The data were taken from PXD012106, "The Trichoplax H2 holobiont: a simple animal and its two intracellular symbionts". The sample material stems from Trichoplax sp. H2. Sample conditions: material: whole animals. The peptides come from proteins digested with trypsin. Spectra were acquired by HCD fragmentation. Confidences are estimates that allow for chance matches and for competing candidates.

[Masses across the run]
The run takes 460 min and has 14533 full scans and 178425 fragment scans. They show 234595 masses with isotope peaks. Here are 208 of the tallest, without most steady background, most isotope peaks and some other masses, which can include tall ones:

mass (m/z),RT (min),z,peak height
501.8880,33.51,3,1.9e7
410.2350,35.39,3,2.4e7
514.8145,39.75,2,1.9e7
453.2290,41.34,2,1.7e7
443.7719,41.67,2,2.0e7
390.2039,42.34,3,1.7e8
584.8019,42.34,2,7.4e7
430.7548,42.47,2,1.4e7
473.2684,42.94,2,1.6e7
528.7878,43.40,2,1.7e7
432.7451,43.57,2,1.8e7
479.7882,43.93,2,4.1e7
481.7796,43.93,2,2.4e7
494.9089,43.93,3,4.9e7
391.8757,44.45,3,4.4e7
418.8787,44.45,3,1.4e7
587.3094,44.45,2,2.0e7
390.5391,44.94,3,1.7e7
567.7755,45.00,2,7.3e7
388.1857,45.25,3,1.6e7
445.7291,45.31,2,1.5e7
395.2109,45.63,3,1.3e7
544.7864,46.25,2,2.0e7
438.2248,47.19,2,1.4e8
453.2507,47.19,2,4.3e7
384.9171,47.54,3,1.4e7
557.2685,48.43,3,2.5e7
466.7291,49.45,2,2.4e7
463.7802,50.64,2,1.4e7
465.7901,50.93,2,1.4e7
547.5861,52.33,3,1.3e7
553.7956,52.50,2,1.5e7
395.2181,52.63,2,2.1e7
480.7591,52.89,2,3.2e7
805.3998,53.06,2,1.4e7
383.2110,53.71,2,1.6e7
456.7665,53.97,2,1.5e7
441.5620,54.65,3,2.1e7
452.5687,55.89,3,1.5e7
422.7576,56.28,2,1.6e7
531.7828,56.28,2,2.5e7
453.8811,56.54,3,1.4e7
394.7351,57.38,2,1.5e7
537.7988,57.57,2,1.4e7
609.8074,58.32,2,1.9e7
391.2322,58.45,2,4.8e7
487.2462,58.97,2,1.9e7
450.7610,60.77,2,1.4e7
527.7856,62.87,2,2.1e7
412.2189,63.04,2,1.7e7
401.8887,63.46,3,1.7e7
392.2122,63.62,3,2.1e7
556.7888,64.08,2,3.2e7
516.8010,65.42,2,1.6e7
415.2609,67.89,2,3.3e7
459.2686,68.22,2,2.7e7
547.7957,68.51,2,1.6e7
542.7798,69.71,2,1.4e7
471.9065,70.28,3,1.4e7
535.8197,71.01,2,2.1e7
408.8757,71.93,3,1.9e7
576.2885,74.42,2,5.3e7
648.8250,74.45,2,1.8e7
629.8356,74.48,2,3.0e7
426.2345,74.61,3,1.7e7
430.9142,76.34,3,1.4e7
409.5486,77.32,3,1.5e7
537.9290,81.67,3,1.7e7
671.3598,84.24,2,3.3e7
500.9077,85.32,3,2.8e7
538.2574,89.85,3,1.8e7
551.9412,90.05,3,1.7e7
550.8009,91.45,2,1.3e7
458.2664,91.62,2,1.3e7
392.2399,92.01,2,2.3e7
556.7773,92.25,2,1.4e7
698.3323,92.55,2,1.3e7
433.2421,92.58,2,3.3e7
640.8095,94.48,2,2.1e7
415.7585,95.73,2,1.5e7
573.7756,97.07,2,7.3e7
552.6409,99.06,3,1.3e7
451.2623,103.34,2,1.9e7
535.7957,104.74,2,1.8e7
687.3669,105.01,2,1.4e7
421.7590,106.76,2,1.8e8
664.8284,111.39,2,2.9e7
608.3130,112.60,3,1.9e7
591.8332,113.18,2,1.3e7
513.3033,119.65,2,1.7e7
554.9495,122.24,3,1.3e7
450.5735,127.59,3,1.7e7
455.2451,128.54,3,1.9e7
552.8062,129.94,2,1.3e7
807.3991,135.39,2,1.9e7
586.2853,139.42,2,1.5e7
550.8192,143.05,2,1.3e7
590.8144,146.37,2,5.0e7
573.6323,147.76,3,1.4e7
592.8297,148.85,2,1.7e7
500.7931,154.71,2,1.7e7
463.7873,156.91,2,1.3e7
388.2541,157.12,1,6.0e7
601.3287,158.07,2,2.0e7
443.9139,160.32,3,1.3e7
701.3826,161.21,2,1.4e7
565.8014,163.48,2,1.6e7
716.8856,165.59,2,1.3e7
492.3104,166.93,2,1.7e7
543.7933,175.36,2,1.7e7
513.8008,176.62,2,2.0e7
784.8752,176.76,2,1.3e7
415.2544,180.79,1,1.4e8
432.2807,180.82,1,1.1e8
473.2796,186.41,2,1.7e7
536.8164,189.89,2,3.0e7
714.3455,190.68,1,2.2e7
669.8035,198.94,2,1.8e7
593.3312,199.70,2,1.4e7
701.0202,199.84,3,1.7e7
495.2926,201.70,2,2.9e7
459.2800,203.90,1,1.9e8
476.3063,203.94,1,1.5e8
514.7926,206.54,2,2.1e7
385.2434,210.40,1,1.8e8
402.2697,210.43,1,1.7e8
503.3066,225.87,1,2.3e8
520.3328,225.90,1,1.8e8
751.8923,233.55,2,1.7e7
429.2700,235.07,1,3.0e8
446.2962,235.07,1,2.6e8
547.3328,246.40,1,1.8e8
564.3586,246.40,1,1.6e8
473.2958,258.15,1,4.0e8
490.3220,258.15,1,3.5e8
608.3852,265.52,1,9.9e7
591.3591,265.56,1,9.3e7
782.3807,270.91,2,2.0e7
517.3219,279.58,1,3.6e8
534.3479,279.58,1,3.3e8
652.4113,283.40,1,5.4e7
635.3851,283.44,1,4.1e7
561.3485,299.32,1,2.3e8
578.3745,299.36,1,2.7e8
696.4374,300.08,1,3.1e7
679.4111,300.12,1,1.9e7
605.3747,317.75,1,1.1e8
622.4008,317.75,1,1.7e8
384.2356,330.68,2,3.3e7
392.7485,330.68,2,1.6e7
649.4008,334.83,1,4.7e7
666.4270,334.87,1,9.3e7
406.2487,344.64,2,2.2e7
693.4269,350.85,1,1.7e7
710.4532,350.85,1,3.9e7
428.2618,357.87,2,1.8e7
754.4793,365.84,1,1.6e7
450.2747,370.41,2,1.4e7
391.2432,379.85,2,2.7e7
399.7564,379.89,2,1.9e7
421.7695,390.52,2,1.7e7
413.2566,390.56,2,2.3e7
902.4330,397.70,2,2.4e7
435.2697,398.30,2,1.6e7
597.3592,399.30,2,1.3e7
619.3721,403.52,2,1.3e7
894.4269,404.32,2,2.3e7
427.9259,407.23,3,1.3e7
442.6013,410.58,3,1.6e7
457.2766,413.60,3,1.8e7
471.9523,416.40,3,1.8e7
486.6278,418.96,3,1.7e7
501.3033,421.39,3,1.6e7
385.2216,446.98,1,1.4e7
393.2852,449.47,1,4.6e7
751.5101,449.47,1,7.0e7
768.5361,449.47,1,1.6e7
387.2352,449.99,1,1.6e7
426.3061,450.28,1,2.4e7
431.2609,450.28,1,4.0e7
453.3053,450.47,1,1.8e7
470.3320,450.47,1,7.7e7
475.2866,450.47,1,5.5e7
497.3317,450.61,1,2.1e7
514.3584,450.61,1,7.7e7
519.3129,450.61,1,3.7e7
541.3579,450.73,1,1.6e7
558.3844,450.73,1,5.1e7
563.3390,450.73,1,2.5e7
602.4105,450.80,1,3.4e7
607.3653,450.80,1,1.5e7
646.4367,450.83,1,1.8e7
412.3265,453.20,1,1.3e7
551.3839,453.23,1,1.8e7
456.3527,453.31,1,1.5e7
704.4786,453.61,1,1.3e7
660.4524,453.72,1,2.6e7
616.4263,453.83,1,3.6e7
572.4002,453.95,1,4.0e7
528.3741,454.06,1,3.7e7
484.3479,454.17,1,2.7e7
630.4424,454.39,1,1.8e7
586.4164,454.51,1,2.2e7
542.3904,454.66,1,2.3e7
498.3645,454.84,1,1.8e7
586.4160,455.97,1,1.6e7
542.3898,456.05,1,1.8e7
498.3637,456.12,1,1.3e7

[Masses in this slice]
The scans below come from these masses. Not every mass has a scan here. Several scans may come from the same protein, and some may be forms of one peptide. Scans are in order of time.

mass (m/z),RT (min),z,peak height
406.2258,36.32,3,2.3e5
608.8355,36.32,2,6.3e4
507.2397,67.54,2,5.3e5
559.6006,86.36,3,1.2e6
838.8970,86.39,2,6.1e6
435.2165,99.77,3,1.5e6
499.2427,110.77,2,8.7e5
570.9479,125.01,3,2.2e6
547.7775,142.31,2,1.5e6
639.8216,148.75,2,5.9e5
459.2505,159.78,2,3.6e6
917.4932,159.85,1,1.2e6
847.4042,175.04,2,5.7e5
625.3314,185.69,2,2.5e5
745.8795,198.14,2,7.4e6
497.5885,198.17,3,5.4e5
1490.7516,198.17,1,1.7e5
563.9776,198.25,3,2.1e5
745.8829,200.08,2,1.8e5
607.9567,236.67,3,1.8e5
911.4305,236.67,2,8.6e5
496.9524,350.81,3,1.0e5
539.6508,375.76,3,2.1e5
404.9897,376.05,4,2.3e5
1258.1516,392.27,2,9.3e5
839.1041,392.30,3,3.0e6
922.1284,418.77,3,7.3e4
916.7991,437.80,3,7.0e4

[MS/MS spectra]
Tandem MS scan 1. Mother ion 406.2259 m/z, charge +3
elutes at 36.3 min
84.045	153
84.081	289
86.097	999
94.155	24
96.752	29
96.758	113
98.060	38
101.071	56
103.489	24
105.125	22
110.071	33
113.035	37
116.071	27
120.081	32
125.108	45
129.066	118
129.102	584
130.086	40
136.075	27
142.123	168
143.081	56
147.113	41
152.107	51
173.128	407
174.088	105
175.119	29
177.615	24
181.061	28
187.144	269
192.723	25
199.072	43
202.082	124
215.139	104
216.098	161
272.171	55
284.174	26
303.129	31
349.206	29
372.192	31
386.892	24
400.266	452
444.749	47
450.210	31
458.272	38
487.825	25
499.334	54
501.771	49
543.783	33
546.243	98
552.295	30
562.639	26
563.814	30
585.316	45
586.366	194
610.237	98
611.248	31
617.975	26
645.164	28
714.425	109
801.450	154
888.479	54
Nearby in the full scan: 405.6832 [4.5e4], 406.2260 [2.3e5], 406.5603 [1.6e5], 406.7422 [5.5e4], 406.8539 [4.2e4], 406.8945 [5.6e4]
Top candidate: LTNSSQSVPRK
ID confidence: secure
Source protein: Transaldolase (TRIADDRAFT_38460, B3SBL6, Trichoplax adhaerens)
Fragment assignments: imm. Q-NH3 at 84.05, imm. K-NH3 at 84.08, imm. L/I at 86.10, imm. Q at 101.07, y1-H2O at 129.10, y1-NH3 at 130.09, y1 at 147.11, int. NS-CO at 174.09, a2 at 187.14, int. NS at 202.08, b2 at 215.14, int. TN at 216.10, int. TNS at 303.13, y6-NH3^2 at 349.21, y3 at 400.27, y8^2 at 444.75, y4 at 499.33, y9^2 at 501.77, y10-NH3^2 at 543.78, y10^2 at 552.30, y5 at 586.37, y6 at 714.43, y7 at 801.45, y8 at 888.48

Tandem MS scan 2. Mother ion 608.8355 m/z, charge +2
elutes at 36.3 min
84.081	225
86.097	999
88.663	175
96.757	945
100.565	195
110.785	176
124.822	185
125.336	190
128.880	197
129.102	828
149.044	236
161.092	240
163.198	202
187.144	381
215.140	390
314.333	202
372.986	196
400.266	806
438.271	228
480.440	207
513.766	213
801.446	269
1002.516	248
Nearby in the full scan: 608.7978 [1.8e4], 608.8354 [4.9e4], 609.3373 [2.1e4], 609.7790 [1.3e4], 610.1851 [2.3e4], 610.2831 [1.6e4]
Same neutral mass as scan 1, at another charge and at about the same time. Recurring here: that scan's b2, y3 and y7.
Top candidate: LTNSSQSVPRK
ID confidence: probable
Source protein: Transaldolase (TRIADDRAFT_38460, B3SBL6, Trichoplax adhaerens)
Fragment assignments: imm. K-NH3 at 84.08, imm. L/I at 86.10, y1-H2O at 129.10, a2 at 187.14, b2 at 215.14, y3 at 400.27, y7 at 801.45, y9 at 1002.52

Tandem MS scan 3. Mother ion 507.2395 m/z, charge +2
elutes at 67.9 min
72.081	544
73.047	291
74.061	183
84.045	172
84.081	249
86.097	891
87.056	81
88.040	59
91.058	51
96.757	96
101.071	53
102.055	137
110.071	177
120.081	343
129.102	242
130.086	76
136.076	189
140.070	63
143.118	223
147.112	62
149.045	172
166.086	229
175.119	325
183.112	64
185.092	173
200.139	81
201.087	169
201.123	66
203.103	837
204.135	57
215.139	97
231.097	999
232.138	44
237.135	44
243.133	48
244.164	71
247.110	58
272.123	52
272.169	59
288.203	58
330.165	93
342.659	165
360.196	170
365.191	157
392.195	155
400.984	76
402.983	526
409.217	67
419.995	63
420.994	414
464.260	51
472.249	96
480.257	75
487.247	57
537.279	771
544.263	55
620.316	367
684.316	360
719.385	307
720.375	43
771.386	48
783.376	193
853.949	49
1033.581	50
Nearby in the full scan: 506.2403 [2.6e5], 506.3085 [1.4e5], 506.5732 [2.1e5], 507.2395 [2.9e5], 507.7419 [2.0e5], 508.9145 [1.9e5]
Top candidate: TEVM(+15.99)GASFR
ID confidence: secure
Source protein: Transaldolase (TRIADDRAFT_38460, B3SBL6, Trichoplax adhaerens)
Fragment assignments: imm. V at 72.08, a1 at 74.06, imm. E-H2O at 84.05, imm. E at 102.06, imm. F at 120.08, y1 at 175.12, a2 at 203.10, b2 at 231.10, int. VM(+15.99) at 247.11, b3 at 330.17, y6^2 at 342.66, y7-CH4SO^2 at 360.20, y7^2 at 392.20, y3 at 409.22, y4 at 480.26, y5 at 537.28, y6-CH4SO at 620.32, y6 at 684.32, y7-CH4SO at 719.39, y7 at 783.38

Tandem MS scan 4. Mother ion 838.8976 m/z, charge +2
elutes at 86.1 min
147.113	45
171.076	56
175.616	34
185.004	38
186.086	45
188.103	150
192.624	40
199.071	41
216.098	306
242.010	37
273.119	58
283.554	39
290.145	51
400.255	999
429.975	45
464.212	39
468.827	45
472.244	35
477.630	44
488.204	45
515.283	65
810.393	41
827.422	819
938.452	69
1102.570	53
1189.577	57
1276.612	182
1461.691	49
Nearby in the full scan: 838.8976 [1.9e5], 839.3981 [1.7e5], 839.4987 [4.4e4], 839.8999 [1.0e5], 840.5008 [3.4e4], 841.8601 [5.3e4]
Top candidate: NTGQSSFQPSQDPGVK
ID confidence: secure
Source protein: Transaldolase (TRIADDRAFT_38460, B3SBL6, Trichoplax adhaerens)
Fragment assignments: y1 at 147.11, int. GQ at 186.09, a2 at 188.10, b2-NH3 at 199.07, b2 at 216.10, b3 at 273.12, y4 at 400.26, b5 at 488.20, y5 at 515.28, y8-NH3 at 810.39, y8 at 827.42, y9-NH3 at 938.45, y11 at 1189.58, y12 at 1276.61, y14 at 1461.69

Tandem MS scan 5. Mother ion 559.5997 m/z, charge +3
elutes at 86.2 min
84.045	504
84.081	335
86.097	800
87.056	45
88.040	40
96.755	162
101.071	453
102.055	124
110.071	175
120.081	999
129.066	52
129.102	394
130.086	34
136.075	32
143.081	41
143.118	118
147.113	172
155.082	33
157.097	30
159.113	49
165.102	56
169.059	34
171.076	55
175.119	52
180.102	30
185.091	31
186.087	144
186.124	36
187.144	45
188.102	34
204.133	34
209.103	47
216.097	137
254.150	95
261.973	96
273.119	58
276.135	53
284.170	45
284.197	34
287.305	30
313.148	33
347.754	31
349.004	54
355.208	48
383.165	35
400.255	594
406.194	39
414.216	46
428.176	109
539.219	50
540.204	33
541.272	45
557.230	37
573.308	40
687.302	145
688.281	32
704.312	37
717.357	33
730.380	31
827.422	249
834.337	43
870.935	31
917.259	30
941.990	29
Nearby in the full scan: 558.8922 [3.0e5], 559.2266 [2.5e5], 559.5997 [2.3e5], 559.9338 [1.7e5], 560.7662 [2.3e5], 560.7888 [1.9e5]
The same neutral mass as scan 4, at another charge and at about the same time. Recurring here: scan 4's b2, b3, y1, y4 and y8.
Top candidate: NTGQSSFQPSQDPGVK
ID confidence: probable
Source protein: Transaldolase (TRIADDRAFT_38460, B3SBL6, Trichoplax adhaerens)
Fragment assignments: imm. Q-NH3 at 84.05, imm. K-NH3 at 84.08, a1 at 87.06, imm. D at 88.04, imm. Q at 101.07, imm. F at 120.08, y1-H2O at 129.10, y1-NH3 at 130.09, y1 at 147.11, a2 at 188.10, b2 at 216.10, int. PGV at 254.15, b3 at 273.12, int. QPS at 313.15, b4-H2O at 383.17, y4 at 400.26, y8^2 at 414.22, int. PSQD at 428.18, b6-H2O at 557.23, y8 at 827.42

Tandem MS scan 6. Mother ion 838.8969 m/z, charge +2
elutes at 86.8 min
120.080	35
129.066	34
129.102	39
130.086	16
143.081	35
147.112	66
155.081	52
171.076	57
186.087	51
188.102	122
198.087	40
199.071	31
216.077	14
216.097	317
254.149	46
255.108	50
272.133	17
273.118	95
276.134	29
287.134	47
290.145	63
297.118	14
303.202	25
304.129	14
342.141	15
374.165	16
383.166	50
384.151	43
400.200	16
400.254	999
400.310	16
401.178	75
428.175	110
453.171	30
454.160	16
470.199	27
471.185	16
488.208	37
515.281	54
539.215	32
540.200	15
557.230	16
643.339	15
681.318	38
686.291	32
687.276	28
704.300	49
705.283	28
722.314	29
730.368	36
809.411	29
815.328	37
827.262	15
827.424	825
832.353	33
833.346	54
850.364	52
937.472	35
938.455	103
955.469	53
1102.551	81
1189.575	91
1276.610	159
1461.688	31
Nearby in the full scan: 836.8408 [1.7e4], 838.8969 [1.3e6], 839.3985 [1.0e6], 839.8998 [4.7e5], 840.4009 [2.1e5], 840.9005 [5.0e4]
Same precursor as scan 4. The peaks in common include that scan's b5, y1, y4, y5, y8, y11, y12 and y14.
Top candidate: NTGQSSFQPSQDPGVK
ID confidence: secure
Source protein: Transaldolase (TRIADDRAFT_38460, B3SBL6, Trichoplax adhaerens)
Fragment assignments: imm. F at 120.08, y1-H2O at 129.10, y1-NH3 at 130.09, y1 at 147.11, int. PG at 155.08, int. GQ at 186.09, a2 at 188.10, b2-H2O at 198.09, b2-NH3 at 199.07, b2 at 216.10, int. PGV at 254.15, b3-H2O at 255.11, b3 at 273.12, int. FQ at 276.13, int. TGQ at 287.13, y3 at 303.20, int. TGQS at 374.17, b4-H2O at 383.17, b4-NH3 at 384.15, y4 at 400.25, b4 at 401.18, int. PSQD at 428.18, b5-H2O at 470.20, b5-NH3 at 471.19, b5 at 488.21, y5 at 515.28, b6-H2O at 557.23, y6 at 643.34, b7-H2O at 704.30, b7-NH3 at 705.28, b7 at 722.31, y7 at 730.37, y8-H2O at 809.41, y8 at 827.42, b8-H2O at 832.35, b8-NH3 at 833.35, b8 at 850.36, y9-H2O at 937.47, y9-NH3 at 938.46, y9 at 955.47, y10 at 1102.55, y11 at 1189.58, y12 at 1276.61, y14 at 1461.69

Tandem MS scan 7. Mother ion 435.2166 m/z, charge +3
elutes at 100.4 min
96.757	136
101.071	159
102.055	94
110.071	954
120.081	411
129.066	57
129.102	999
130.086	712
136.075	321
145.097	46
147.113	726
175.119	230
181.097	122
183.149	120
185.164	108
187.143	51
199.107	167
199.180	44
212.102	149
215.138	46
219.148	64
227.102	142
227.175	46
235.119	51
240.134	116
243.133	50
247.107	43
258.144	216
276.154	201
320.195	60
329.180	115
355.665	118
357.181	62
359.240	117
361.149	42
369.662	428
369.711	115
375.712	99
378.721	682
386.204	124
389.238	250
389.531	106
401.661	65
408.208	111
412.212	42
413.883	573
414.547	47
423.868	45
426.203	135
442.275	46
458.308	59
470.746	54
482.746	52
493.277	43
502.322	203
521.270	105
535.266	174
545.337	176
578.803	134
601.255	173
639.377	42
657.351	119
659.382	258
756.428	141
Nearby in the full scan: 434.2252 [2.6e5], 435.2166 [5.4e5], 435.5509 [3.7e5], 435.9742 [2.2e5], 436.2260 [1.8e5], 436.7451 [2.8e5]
Top candidate: M(+15.99)PEYQHLLEK
ID confidence: secure
Source protein: Transaldolase (TRIADDRAFT_38460, B3SBL6, Trichoplax adhaerens)
Fragment assignments: imm. Q at 101.07, imm. E at 102.06, imm. H at 110.07, y1-H2O at 129.10, y1-NH3 at 130.09, imm. Y at 136.08, y1 at 147.11, b2-CH4SO at 181.10, y2-H2O at 258.14, y2 at 276.15, y5^2 at 320.20, y6-NH3^2 at 375.71, y9^3 at 386.20, y3 at 389.24, b6^2 at 401.66, precursor-CH4SO^3 at 413.88, int. HLLE at 493.28, y4 at 502.32, y8-H2O^2 at 521.27, y9^2 at 578.80, y5 at 639.38

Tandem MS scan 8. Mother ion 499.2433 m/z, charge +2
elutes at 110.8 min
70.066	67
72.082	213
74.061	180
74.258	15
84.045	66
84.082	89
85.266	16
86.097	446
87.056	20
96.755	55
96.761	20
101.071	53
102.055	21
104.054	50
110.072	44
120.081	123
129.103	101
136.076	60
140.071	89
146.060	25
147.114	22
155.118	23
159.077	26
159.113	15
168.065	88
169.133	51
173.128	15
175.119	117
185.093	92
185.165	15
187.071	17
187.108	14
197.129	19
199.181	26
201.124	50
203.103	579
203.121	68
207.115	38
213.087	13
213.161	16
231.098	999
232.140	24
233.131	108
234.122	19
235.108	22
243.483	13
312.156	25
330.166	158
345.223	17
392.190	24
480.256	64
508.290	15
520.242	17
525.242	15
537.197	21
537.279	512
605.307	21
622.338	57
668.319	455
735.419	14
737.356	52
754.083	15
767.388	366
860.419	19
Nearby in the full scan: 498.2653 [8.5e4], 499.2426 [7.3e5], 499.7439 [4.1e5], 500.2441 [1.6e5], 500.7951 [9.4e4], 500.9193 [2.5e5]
Relative to scan 3, this peptide measures about 15.99 Da lighter. The peaks in common include scan 3's b2, b3, y1, y4 and y5. Shifted by that mass: that scan's y6 to 668.32, y7 to 767.39.
Top candidate: TEVMGASFR
ID confidence: secure
Source protein: Transaldolase (TRIADDRAFT_38460, B3SBL6, Trichoplax adhaerens)
Fragment assignments: imm. V at 72.08, a1 at 74.06, imm. E-H2O at 84.05, imm. E at 102.06, imm. M at 104.05, imm. F at 120.08, int. AS at 159.08, y1 at 175.12, a2 at 203.10, b2-H2O at 213.09, b2 at 231.10, int. SF at 235.11, b3-H2O at 312.16, b3 at 330.17, y3-NH3 at 392.19, y4 at 480.26, y5 at 537.28, y6 at 668.32, y7 at 767.39

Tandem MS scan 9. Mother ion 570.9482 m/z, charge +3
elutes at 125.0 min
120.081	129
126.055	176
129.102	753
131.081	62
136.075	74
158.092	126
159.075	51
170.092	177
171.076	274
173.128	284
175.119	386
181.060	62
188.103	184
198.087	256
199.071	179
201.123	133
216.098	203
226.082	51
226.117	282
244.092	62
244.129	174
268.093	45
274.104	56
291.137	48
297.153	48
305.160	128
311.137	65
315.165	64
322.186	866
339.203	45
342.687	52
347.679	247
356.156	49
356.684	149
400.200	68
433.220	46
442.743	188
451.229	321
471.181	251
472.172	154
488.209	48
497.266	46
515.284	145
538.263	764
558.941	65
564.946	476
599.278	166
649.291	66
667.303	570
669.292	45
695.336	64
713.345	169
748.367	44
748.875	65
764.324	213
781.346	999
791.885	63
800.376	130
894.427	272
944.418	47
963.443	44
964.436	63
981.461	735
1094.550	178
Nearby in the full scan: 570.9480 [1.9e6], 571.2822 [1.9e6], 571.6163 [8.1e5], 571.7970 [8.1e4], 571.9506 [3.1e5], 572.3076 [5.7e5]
Top candidate: QSSADKISLNESEFR
ID confidence: secure
Source protein: Transaldolase (TRIADDRAFT_38460, B3SBL6, Trichoplax adhaerens)
Fragment assignments: imm. F at 120.08, int. SA-CO at 131.08, y1-NH3 at 158.09, int. SA at 159.08, int. IS-CO at 173.13, y1 at 175.12, a2 at 188.10, b2-H2O at 198.09, b2-NH3 at 199.07, int. IS at 201.12, b2 at 216.10, int. NE-H2O at 226.08, y3^2 at 226.12, int. NE at 244.09, int. DK at 244.13, int. SAD at 274.10, y2-NH3 at 305.16, int. ADK at 315.17, y2 at 322.19, b4-H2O at 356.16, b7-H2O^2 at 356.68, b8-H2O^2 at 400.20, y3-H2O at 433.22, y3 at 451.23, b5-H2O at 471.18, b5-NH3 at 472.17, y4 at 538.26, precursor-H2O^3 at 564.95, b6-H2O at 599.28, y5-H2O at 649.29, y5 at 667.30, b13^2 at 695.34, b7-NH3 at 713.35, y13^2 at 748.37, y13^2+i at 748.88, y6-NH3 at 764.32, y6 at 781.35, y14^2 at 791.89, b8-NH3 at 800.38, y7 at 894.43, y8-H2O at 963.44, y8-NH3 at 964.44, y8 at 981.46, y9 at 1094.55

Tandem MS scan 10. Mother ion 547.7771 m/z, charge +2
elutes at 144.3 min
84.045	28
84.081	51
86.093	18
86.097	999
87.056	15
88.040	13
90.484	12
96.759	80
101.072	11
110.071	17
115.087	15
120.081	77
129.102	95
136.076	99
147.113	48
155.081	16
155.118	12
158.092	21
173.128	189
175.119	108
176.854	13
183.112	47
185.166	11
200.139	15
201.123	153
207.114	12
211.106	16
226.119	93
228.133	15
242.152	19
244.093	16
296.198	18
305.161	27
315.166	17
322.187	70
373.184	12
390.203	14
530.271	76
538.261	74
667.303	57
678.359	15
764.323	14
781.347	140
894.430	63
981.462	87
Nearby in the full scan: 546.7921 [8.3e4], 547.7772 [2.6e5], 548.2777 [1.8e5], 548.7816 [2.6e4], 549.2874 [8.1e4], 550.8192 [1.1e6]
Compared with scan 9, this peptide measures about 616.28 Da lighter. Shared peaks include scan 9's y1, y2, y4, y5, y6, y7 and y8.
Top candidate: ISLNESEFR
ID confidence: secure
Source protein: Transaldolase (TRIADDRAFT_38460, B3SBL6, Trichoplax adhaerens)
Fragment assignments: imm. E-H2O at 84.05, imm. L/I at 86.10, imm. N at 87.06, imm. F at 120.08, y1-NH3 at 158.09, a2 at 173.13, y1 at 175.12, b2-H2O at 183.11, int. LN-CO at 200.14, b2 at 201.12, int. LN at 228.13, int. NE at 244.09, b3-H2O at 296.20, y2-NH3 at 305.16, int. SLN at 315.17, y2 at 322.19, y4 at 538.26, y5 at 667.30, y6-NH3 at 764.32, y6 at 781.35, y7 at 894.43, y8 at 981.46

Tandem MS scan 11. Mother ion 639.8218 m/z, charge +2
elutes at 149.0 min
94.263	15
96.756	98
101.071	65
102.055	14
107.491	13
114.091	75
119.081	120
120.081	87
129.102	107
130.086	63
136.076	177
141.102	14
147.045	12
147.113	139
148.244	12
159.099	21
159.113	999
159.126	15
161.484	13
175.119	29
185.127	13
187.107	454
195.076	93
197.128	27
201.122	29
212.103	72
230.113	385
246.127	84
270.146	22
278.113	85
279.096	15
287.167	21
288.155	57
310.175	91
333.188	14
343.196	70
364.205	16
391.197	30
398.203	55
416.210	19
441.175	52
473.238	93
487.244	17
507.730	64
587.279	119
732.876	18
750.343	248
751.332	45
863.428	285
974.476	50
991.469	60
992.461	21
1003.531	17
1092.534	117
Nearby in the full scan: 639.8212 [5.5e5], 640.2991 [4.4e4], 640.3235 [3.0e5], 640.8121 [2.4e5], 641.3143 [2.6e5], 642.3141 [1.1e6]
Top candidate: SVTQIYNYYK
ID confidence: secure
Source protein: Transaldolase (TRIADDRAFT_38460, B3SBL6, Trichoplax adhaerens)
Fragment assignments: imm. Q at 101.07, y1-H2O at 129.10, y1-NH3 at 130.09, imm. Y at 136.08, y1 at 147.11, a2 at 159.11, b2 at 187.11, int. VT at 201.12, int. TQ-H2O at 212.10, int. TQ at 230.11, b3-H2O at 270.15, int. YN at 278.11, b3 at 288.16, y2 at 310.18, int. TQI at 343.20, int. IYN at 391.20, b4-H2O at 398.20, b4 at 416.21, int. YNY at 441.18, y3 at 473.24, y4 at 587.28, y5 at 750.34, y6 at 863.43, y8 at 1092.53

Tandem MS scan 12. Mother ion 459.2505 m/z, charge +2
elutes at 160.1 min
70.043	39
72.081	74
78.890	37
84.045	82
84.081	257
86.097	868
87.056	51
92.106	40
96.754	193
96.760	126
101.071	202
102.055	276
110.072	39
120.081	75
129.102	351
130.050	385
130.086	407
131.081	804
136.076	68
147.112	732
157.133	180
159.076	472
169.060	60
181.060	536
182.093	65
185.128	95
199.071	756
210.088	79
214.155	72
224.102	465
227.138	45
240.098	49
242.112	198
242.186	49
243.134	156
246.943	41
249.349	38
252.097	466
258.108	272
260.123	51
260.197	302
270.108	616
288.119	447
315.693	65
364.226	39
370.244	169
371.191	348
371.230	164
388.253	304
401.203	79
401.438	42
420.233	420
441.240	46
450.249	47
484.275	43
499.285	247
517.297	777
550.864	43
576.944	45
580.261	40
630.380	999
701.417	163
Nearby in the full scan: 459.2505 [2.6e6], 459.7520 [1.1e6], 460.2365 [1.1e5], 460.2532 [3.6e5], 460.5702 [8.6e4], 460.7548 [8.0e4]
Top candidate: (+42.01)-SSALEQIK
ID confidence: secure
Source protein: Transaldolase (TRIADDRAFT_38460, B3SBL6, Trichoplax adhaerens)
Fragment assignments: imm. E-H2O at 84.05, imm. K-NH3 at 84.08, imm. L/I at 86.10, imm. Q at 101.07, a1 at 102.06, y1-H2O at 129.10, b1 at 130.05, y1-NH3 at 130.09, int. SA-CO at 131.08, y1 at 147.11, int. AL-CO at 157.13, int. SA at 159.08, int. AL at 185.13, b2-H2O at 199.07, int. EQ-H2O at 240.10, y2-H2O at 242.19, int. LE at 243.13, int. EQ at 258.11, a3 at 260.12, y2 at 260.20, b3-H2O at 270.11, b3 at 288.12, y5^2 at 315.69, y3-H2O at 370.24, int. LEQ at 371.19, y3-NH3 at 371.23, y3 at 388.25, b4 at 401.20, precursor-H2O^2 at 450.25, int. LEQI at 484.28, y4-H2O at 499.29, y4 at 517.30, y5 at 630.38, y6 at 701.42

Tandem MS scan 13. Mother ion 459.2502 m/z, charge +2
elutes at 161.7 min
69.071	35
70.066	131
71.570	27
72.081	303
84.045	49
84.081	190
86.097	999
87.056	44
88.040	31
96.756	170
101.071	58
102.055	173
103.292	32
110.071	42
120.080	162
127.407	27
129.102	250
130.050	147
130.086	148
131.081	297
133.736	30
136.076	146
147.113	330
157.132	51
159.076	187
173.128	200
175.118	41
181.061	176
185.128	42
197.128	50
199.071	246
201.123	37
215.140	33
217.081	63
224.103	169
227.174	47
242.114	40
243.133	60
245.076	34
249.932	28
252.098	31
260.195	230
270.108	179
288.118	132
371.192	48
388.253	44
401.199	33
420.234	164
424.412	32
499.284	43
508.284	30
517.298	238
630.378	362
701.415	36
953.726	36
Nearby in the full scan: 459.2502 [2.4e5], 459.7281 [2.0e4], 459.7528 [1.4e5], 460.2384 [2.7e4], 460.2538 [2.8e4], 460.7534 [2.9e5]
Same precursor as scan 12, but 2 min later. Recurring here: that scan's b3, b4, y1, y2, y3, y4, y5 and y6.
Top candidate: (+42.01)-SSALEQIK
ID confidence: secure
Source protein: Transaldolase (TRIADDRAFT_38460, B3SBL6, Trichoplax adhaerens)
Fragment assignments: imm. E-H2O at 84.05, imm. K-NH3 at 84.08, imm. L/I at 86.10, imm. Q at 101.07, a1 at 102.06, y1-H2O at 129.10, b1 at 130.05, y1-NH3 at 130.09, int. SA-CO at 131.08, y1 at 147.11, int. AL-CO at 157.13, int. SA at 159.08, int. AL at 185.13, b2-H2O at 199.07, int. LE-CO at 215.14, b2 at 217.08, int. LE at 243.13, y2 at 260.20, b3-H2O at 270.11, b3 at 288.12, int. LEQ at 371.19, y3 at 388.25, b4 at 401.20, y4-H2O at 499.28, y4 at 517.30, y5 at 630.38, y6 at 701.42

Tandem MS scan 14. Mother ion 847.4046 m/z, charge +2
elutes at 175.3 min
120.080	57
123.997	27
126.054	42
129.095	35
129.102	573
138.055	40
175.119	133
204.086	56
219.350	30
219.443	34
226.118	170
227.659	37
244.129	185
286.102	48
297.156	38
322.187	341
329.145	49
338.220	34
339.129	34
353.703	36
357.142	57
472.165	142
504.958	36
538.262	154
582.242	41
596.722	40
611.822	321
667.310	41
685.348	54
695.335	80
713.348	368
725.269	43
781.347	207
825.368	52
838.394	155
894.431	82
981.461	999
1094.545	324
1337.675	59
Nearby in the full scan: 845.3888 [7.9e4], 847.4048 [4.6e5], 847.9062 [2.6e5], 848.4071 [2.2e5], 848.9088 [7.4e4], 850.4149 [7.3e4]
Compared with scan 9, the neutral mass is about 17.03 Da lighter. The peaks in common include scan 9's y1, y2, y4, y5, y6, y7, y8 and y9.
Top candidate: (-17.03)-QSSADKISLNESEFR
ID confidence: secure
Source protein: Transaldolase (TRIADDRAFT_38460, B3SBL6, Trichoplax adhaerens)
Fragment assignments: imm. F at 120.08, y1 at 175.12, int. DK at 244.13, b3 at 286.10, y2 at 322.19, a4 at 329.15, b4-H2O at 339.13, b4 at 357.14, b5 at 472.17, y4 at 538.26, b6-H2O at 582.24, y10^2 at 611.82, y5 at 667.31, a7 at 685.35, b7-H2O at 695.34, b7 at 713.35, y6 at 781.35, precursor-H2O^2 at 838.39, y7 at 894.43, y8 at 981.46, y9 at 1094.55, y11 at 1337.68

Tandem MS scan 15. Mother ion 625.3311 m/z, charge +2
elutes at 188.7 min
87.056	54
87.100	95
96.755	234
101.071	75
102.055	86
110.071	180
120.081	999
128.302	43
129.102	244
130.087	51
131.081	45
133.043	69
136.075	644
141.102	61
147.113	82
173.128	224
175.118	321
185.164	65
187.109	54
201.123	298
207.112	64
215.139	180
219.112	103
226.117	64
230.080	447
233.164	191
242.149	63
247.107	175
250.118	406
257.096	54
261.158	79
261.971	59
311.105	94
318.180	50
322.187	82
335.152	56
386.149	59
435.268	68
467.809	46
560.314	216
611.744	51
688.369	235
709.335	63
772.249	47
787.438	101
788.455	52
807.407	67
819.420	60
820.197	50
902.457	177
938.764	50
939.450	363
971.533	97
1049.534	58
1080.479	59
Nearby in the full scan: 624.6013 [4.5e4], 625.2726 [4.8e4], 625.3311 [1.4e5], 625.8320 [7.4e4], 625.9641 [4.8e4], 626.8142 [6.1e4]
Top candidate: LSFDVQGSLQR
ID confidence: secure
Source protein: Transaldolase (TRIADDRAFT_38460, B3SBL6, Trichoplax adhaerens)
Fragment assignments: imm. Q at 101.07, imm. F at 120.08, a2 at 173.13, y1 at 175.12, b2 at 201.12, y5 at 560.31, y6 at 688.37, y7 at 787.44, y8 at 902.46, y9 at 1049.53

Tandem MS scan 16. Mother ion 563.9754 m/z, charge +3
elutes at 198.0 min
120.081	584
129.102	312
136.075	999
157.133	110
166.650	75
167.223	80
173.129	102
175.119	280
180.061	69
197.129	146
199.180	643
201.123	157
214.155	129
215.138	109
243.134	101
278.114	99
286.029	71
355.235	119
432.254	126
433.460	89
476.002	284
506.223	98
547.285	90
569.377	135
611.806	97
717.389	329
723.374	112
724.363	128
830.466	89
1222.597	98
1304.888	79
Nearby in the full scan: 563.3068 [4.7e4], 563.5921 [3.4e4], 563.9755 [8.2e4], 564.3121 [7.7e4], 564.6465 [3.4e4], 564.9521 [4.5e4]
Top candidate: LIQLYNDIGIDKER
ID confidence: secure
Source protein: Transaldolase (TRIADDRAFT_38460, B3SBL6, Trichoplax adhaerens)
Fragment assignments: imm. Y at 136.08, y1 at 175.12, a2 at 199.18, int. YN at 278.11, b3 at 355.24, y3 at 432.25, int. LYND at 506.22, y4 at 547.29, y10^2 at 611.81, y6 at 717.39, y12-H2O^2 at 723.37, y7 at 830.47, y10 at 1222.60

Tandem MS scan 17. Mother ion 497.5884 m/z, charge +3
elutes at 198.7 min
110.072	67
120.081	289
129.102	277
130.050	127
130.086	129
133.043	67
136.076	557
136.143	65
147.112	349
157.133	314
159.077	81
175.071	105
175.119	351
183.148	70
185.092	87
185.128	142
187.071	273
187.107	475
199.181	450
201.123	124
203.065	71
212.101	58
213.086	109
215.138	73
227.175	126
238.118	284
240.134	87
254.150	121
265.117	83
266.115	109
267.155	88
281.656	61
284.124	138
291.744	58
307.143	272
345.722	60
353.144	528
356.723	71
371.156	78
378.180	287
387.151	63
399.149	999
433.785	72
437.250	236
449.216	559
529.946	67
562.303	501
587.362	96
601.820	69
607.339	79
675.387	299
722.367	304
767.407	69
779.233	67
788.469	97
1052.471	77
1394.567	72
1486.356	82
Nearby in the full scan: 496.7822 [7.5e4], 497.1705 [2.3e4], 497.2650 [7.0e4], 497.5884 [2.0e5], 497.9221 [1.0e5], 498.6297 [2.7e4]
Top candidate: DSTTNPSLILAAC(+57.02)K
ID confidence: secure
Source protein: Transaldolase (TRIADDRAFT_38460, B3SBL6, Trichoplax adhaerens)
Fragment assignments: y1-H2O at 129.10, y1-NH3 at 130.09, imm. C(cam) at 133.04, y1 at 147.11, a2 at 175.07, b2 at 203.07, y5^2 at 281.66, y2 at 307.14, y3 at 378.18, b4-H2O at 387.15, y4 at 449.22, y5 at 562.30, y6 at 675.39, y7 at 788.47

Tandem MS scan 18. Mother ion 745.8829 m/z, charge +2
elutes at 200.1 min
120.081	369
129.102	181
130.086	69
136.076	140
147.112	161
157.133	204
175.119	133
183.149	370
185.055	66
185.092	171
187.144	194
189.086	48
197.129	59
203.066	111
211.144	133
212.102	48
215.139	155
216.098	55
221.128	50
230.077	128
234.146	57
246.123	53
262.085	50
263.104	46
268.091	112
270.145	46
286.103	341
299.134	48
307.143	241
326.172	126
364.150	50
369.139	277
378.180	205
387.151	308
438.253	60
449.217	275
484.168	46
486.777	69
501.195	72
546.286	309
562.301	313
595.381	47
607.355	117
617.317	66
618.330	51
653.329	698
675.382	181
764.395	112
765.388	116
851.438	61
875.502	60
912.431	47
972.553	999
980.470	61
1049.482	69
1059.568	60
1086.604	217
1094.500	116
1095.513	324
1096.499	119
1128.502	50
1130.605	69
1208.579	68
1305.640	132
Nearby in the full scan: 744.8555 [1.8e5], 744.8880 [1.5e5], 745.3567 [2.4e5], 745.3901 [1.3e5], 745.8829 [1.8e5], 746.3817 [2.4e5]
Same neutral mass as scan 17, at another charge. The peaks in common include scan 17's b2, y1, y2, y3, y4, y5 and y6.
Top candidate: DSTTNPSLILAAC(+57.02)K
ID confidence: secure
Source protein: Transaldolase (TRIADDRAFT_38460, B3SBL6, Trichoplax adhaerens)
Fragment assignments: y1-H2O at 129.10, y1-NH3 at 130.09, y1 at 147.11, b2-H2O at 185.06, b2 at 203.07, b3-H2O at 286.10, int. NPS at 299.13, y2 at 307.14, y3 at 378.18, b4-H2O at 387.15, y8^2 at 438.25, y4 at 449.22, y9^2 at 486.78, b5-H2O at 501.20, y5 at 562.30, int. PSLILA at 595.38, y6 at 675.38, y8 at 875.50, b9-NH3 at 912.43, y9 at 972.55, y10 at 1086.60

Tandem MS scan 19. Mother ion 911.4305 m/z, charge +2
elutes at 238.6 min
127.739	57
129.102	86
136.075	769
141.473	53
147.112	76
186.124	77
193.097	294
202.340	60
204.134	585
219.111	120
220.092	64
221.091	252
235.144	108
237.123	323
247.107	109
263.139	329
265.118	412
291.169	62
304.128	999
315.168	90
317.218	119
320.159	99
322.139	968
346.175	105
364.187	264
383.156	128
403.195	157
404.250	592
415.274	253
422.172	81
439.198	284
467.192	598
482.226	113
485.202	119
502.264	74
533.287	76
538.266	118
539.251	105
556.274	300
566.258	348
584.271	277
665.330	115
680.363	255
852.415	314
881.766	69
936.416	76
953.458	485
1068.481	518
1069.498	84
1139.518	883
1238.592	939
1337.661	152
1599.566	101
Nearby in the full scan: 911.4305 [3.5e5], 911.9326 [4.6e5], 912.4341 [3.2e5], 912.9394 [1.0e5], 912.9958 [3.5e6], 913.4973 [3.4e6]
Top candidate: GYTYVVADTGDFESIGK
ID confidence: secure
Source protein: Transaldolase (TRIADDRAFT_38460, B3SBL6, Trichoplax adhaerens)
Fragment assignments: y1-H2O at 129.10, imm. Y at 136.08, y1 at 147.11, y2-H2O at 186.12, a2 at 193.10, y2 at 204.13, b2 at 221.09, int. YV-CO at 235.14, int. YT-CO at 237.12, int. YT-H2O at 247.11, int. YV at 263.14, int. YT at 265.12, b3-H2O at 304.13, y3 at 317.22, b3 at 322.14, int. TYV-H2O at 346.18, int. TYV at 364.19, y4 at 404.25, b4-H2O at 467.19, b4 at 485.20, y5 at 533.29, a5 at 556.27, b5-H2O at 566.26, b5 at 584.27, b6-H2O at 665.33, y6 at 680.36, y8 at 852.42, y9 at 953.46, y10 at 1068.48, y11 at 1139.52, y12 at 1238.59, y13 at 1337.66

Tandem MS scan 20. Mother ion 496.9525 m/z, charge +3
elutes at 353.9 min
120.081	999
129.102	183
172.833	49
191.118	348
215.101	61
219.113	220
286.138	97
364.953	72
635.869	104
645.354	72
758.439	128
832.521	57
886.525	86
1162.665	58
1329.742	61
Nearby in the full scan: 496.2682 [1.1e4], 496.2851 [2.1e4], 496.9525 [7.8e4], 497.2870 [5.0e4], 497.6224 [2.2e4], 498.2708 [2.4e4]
Top candidate: FAVDAVKLEDIIR
ID confidence: probable
Source protein: Transaldolase (TRIADDRAFT_38460, B3SBL6, Trichoplax adhaerens)
Fragment assignments: imm. F at 120.08, a2 at 191.12, int. VD at 215.10, b2 at 219.11, int. AVD at 286.14, y11^2 at 635.87, y5 at 645.35, y6 at 758.44, y7 at 886.53

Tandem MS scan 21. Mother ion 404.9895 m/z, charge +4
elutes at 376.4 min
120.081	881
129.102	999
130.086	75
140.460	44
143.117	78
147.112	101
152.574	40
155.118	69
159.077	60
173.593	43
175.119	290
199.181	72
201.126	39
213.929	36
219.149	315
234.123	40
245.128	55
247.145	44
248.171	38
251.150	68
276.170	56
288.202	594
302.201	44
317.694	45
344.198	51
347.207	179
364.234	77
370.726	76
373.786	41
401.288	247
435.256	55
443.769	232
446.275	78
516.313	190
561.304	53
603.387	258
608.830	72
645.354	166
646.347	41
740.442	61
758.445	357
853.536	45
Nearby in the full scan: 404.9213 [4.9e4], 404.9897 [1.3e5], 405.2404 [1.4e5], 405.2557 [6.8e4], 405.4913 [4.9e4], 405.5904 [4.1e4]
Compared with scan 20, the neutral mass is about 128.09 Da heavier. The peaks in common include scan 20's y5 and y6. Moved by the same mass: that scan's b2 to 347.21 (b3 here).
Top candidate: KFAVDAVKLEDIIR
ID confidence: secure
Source protein: Transaldolase (TRIADDRAFT_38460, B3SBL6, Trichoplax adhaerens)
Fragment assignments: imm. F at 120.08, y1 at 175.12, a2 at 248.17, b2 at 276.17, y2 at 288.20, b3 at 347.21, y3 at 401.29, y7-NH3^2 at 435.26, y7^2 at 443.77, b4 at 446.28, y4 at 516.31, b5 at 561.30, b11^2 at 608.83, y5 at 645.35, y6 at 758.45

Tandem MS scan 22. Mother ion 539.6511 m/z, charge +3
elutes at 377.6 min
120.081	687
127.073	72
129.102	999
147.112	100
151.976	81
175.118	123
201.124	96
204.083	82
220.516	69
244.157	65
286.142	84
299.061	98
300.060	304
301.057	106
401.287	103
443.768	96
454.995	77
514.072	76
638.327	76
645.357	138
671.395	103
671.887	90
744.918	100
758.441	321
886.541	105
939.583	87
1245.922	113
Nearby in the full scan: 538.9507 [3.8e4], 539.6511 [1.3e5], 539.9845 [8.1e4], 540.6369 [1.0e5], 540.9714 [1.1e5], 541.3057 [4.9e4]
The same neutral mass as scan 21, at another charge. Recurring here: scan 21's y1, y3, y5, y6 and y7^2.
Top candidate: KFAVDAVKLEDIIR
ID confidence: secure
Source protein: Transaldolase (TRIADDRAFT_38460, B3SBL6, Trichoplax adhaerens)
Fragment assignments: imm. F at 120.08, y1 at 175.12, int. AVD at 286.14, y3 at 401.29, y7^2 at 443.77, y5 at 645.36, y12^2 at 671.40, y13^2 at 744.92, y6 at 758.44, y7 at 886.54

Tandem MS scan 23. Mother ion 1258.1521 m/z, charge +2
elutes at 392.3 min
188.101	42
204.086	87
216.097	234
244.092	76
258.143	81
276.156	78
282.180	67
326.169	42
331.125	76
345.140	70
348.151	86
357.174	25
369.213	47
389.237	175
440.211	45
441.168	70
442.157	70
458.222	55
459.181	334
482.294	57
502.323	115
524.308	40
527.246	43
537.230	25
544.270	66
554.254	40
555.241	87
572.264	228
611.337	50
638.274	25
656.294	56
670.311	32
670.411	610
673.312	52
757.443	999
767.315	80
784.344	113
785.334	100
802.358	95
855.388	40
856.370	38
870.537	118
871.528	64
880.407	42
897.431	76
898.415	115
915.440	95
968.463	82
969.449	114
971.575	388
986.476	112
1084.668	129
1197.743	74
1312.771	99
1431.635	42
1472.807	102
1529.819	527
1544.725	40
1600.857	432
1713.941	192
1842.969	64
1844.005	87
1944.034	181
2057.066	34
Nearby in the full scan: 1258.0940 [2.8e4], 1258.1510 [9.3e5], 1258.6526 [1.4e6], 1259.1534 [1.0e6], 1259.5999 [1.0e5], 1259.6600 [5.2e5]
Top candidate: NTDQITELAGC(+57.02)DLLTISPALLEK
ID confidence: secure
Source protein: Transaldolase (TRIADDRAFT_38460, B3SBL6, Trichoplax adhaerens)
Fragment assignments: a2 at 188.10, b2 at 216.10, int. DQ at 244.09, y2-H2O at 258.14, y2 at 276.16, int. PAL at 282.18, b3 at 331.13, int. TDQ at 345.14, int. DQI at 357.17, int. ISPA at 369.21, y3 at 389.24, b4-H2O at 441.17, b4-NH3 at 442.16, int. TDQI at 458.22, b4 at 459.18, y4 at 502.32, int. PALLE at 524.31, a5 at 544.27, b5-H2O at 554.25, b5-NH3 at 555.24, b5 at 572.26, b6-NH3 at 656.29, y6 at 670.41, b6 at 673.31, y7 at 757.44, b7-H2O at 784.34, b7-NH3 at 785.33, b7 at 802.36, b8-H2O at 897.43, b8-NH3 at 898.42, b8 at 915.44, b9-H2O at 968.46, b9-NH3 at 969.45, y9 at 971.58, b9 at 986.48, y10 at 1084.67, y11 at 1197.74, y12 at 1312.77, b13 at 1431.64, y13 at 1472.81, y14 at 1529.82, b14 at 1544.73, y15 at 1600.86, y16 at 1713.94, y17 at 1842.97, y18 at 1944.03

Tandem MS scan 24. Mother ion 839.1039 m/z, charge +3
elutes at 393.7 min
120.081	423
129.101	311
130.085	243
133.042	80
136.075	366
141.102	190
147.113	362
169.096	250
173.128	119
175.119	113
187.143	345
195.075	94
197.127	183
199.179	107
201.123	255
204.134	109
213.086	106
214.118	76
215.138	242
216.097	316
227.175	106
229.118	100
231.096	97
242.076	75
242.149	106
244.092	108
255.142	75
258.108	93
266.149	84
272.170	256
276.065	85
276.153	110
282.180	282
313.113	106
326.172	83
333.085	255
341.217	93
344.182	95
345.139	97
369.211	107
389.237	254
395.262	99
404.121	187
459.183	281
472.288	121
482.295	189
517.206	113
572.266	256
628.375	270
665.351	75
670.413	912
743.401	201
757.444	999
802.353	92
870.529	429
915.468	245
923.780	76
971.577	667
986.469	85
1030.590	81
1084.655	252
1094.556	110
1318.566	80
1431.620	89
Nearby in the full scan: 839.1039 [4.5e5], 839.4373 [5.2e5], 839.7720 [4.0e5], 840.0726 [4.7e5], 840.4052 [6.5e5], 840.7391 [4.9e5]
Same neutral mass as scan 23, in a different charge state. The peaks in common include that scan's b9, b13, y2, y3, y6, y7, y9 and y10.
Top candidate: NTDQITELAGC(+57.02)DLLTISPALLEK
ID confidence: secure
Source protein: Transaldolase (TRIADDRAFT_38460, B3SBL6, Trichoplax adhaerens)
Fragment assignments: y1-H2O at 129.10, y1-NH3 at 130.09, imm. C(cam) at 133.04, int. PA-CO at 141.10, y1 at 147.11, int. PA at 169.10, int. IS-CO at 173.13, int. IT-CO at 187.14, int. IT-H2O at 197.13, int. LL-CO at 199.18, int. IS at 201.12, int. TE-H2O at 213.09, int. IT at 215.14, b2 at 216.10, int. LL at 227.18, int. DL at 229.12, int. TE at 231.10, int. QI at 242.15, int. DQ at 244.09, int. C(+57.02)D at 276.07, y2 at 276.15, int. PAL at 282.18, b3-H2O at 313.11, int. ITE-H2O at 326.17, int. GC(+57.02)D at 333.09, int. ITE at 344.18, int. TDQ at 345.14, int. ISPA at 369.21, y3 at 389.24, int. PALL at 395.26, int. AGC(+57.02)D at 404.12, b4 at 459.18, b5 at 572.27, y6 at 670.41, y7 at 757.44, b7 at 802.35, y8 at 870.53, y9 at 971.58, b9 at 986.47, y10 at 1084.66, b12 at 1318.57, b13 at 1431.62

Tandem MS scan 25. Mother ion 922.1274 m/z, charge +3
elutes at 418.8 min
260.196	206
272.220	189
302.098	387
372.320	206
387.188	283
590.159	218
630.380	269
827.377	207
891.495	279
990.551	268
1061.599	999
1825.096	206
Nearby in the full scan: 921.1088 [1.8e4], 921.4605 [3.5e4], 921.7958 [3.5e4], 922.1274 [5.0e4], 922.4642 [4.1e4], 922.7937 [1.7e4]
Top candidate: ADDINGQIEWAM(+15.99)DLLAVNFGAEILK isolated at M+2
ID confidence: favoured
Alternative assignments: ADDIN(+0.98)GQIEWAM(+15.99)DLLAVNFGAEILK isolated at M+1 (outside chance)
A deamidated peptide is hard to tell from a heavier isotope of the unmodified one.
Source protein: Transaldolase (TRIADDRAFT_38460, B3SBL6, Trichoplax adhaerens)
Fragment assignments, assuming the first: y2 at 260.20, b3 at 302.10, y6 at 630.38, b8 at 827.38, y8 at 891.50, y9 at 990.55, y10 at 1061.60

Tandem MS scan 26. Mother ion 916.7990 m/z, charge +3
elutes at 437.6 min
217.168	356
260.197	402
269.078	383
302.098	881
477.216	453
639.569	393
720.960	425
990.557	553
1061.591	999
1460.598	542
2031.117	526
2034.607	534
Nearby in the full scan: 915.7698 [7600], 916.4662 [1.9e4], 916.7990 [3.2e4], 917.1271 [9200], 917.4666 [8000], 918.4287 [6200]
Top candidate: ADDINGQIEWAMDLLAVNFGAEILK isolated at M+2
ID confidence: uncertain
Alternative assignments: ADDIN(+0.98)GQIEWAMDLLAVNFGAEILK isolated at M+1 (outside chance)
A deamidated peptide is hard to tell from a heavier isotope of the unmodified one.
Source protein: Transaldolase (TRIADDRAFT_38460, B3SBL6, Trichoplax adhaerens), if the peptide is right
Fragment assignments, assuming the first: y2 at 260.20, b3 at 302.10, y9 at 990.56, y10 at 1061.59

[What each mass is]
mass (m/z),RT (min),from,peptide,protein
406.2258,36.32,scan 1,LTNSSQSVPRK,Transaldolase (B3SBL6)
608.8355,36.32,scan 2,LTNSSQSVPRK,Transaldolase (B3SBL6)
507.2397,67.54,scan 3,TEVM(+15.99)GASFR,Transaldolase (B3SBL6)
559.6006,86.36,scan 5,NTGQSSFQPSQDPGVK,Transaldolase (B3SBL6)
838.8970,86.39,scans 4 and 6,NTGQSSFQPSQDPGVK,Transaldolase (B3SBL6)
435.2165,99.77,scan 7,M(+15.99)PEYQHLLEK,Transaldolase (B3SBL6)
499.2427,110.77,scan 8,TEVMGASFR,Transaldolase (B3SBL6)
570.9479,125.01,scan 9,QSSADKISLNESEFR,Transaldolase (B3SBL6)
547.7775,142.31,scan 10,ISLNESEFR,Transaldolase (B3SBL6)
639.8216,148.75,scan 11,SVTQIYNYYK,Transaldolase (B3SBL6)
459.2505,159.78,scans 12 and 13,(+42.01)-SSALEQIK,Transaldolase (B3SBL6)
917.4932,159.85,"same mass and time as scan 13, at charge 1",(+42.01)-SSALEQIK,Transaldolase (B3SBL6)
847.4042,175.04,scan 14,(-17.03)-QSSADKISLNESEFR,Transaldolase (B3SBL6)
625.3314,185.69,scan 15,LSFDVQGSLQR,Transaldolase (B3SBL6)
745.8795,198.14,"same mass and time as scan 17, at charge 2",DSTTNPSLILAAC(+57.02)K,Transaldolase (B3SBL6)
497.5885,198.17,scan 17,DSTTNPSLILAAC(+57.02)K,Transaldolase (B3SBL6)
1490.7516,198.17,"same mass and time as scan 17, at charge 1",DSTTNPSLILAAC(+57.02)K,Transaldolase (B3SBL6)
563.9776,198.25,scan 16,LIQLYNDIGIDKER,Transaldolase (B3SBL6)
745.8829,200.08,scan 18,DSTTNPSLILAAC(+57.02)K,Transaldolase (B3SBL6)
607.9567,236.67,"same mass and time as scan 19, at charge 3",GYTYVVADTGDFESIGK,Transaldolase (B3SBL6)
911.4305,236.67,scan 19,GYTYVVADTGDFESIGK,Transaldolase (B3SBL6)
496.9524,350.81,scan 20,FAVDAVKLEDIIR,Transaldolase (B3SBL6)
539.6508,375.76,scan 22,KFAVDAVKLEDIIR,Transaldolase (B3SBL6)
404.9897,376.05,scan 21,KFAVDAVKLEDIIR,Transaldolase (B3SBL6)
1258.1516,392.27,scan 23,NTDQITELAGC(+57.02)DLLTISPALLEK,Transaldolase (B3SBL6)
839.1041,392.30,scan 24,NTDQITELAGC(+57.02)DLLTISPALLEK,Transaldolase (B3SBL6)
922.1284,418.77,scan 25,ADDINGQIEWAM(+15.99)DLLAVNFGAEILK isolated at M+2 (uncertain),Transaldolase (B3SBL6)
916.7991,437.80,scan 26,ADDINGQIEWAMDLLAVNFGAEILK isolated at M+2 (uncertain),"Transaldolase (B3SBL6), if the peptide is right"

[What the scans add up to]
- Scans 1, 2, 3, 4, 5, 6, 7, 8, 9, 10, 11, 12, 13, 14, 15, 16, 17, 18, 19, 20, 21, 22, 23, 24 and 25: 16 peptides of Transaldolase (TRIADDRAFT_38460, B3SBL6, Trichoplax adhaerens). These scans cover residues 2-26, 31-54, 63-87, 101-111, 115-128, 190-215, 221-263, 271-285 and 304-317 of its 321 residues. Scan 26 may belong here too.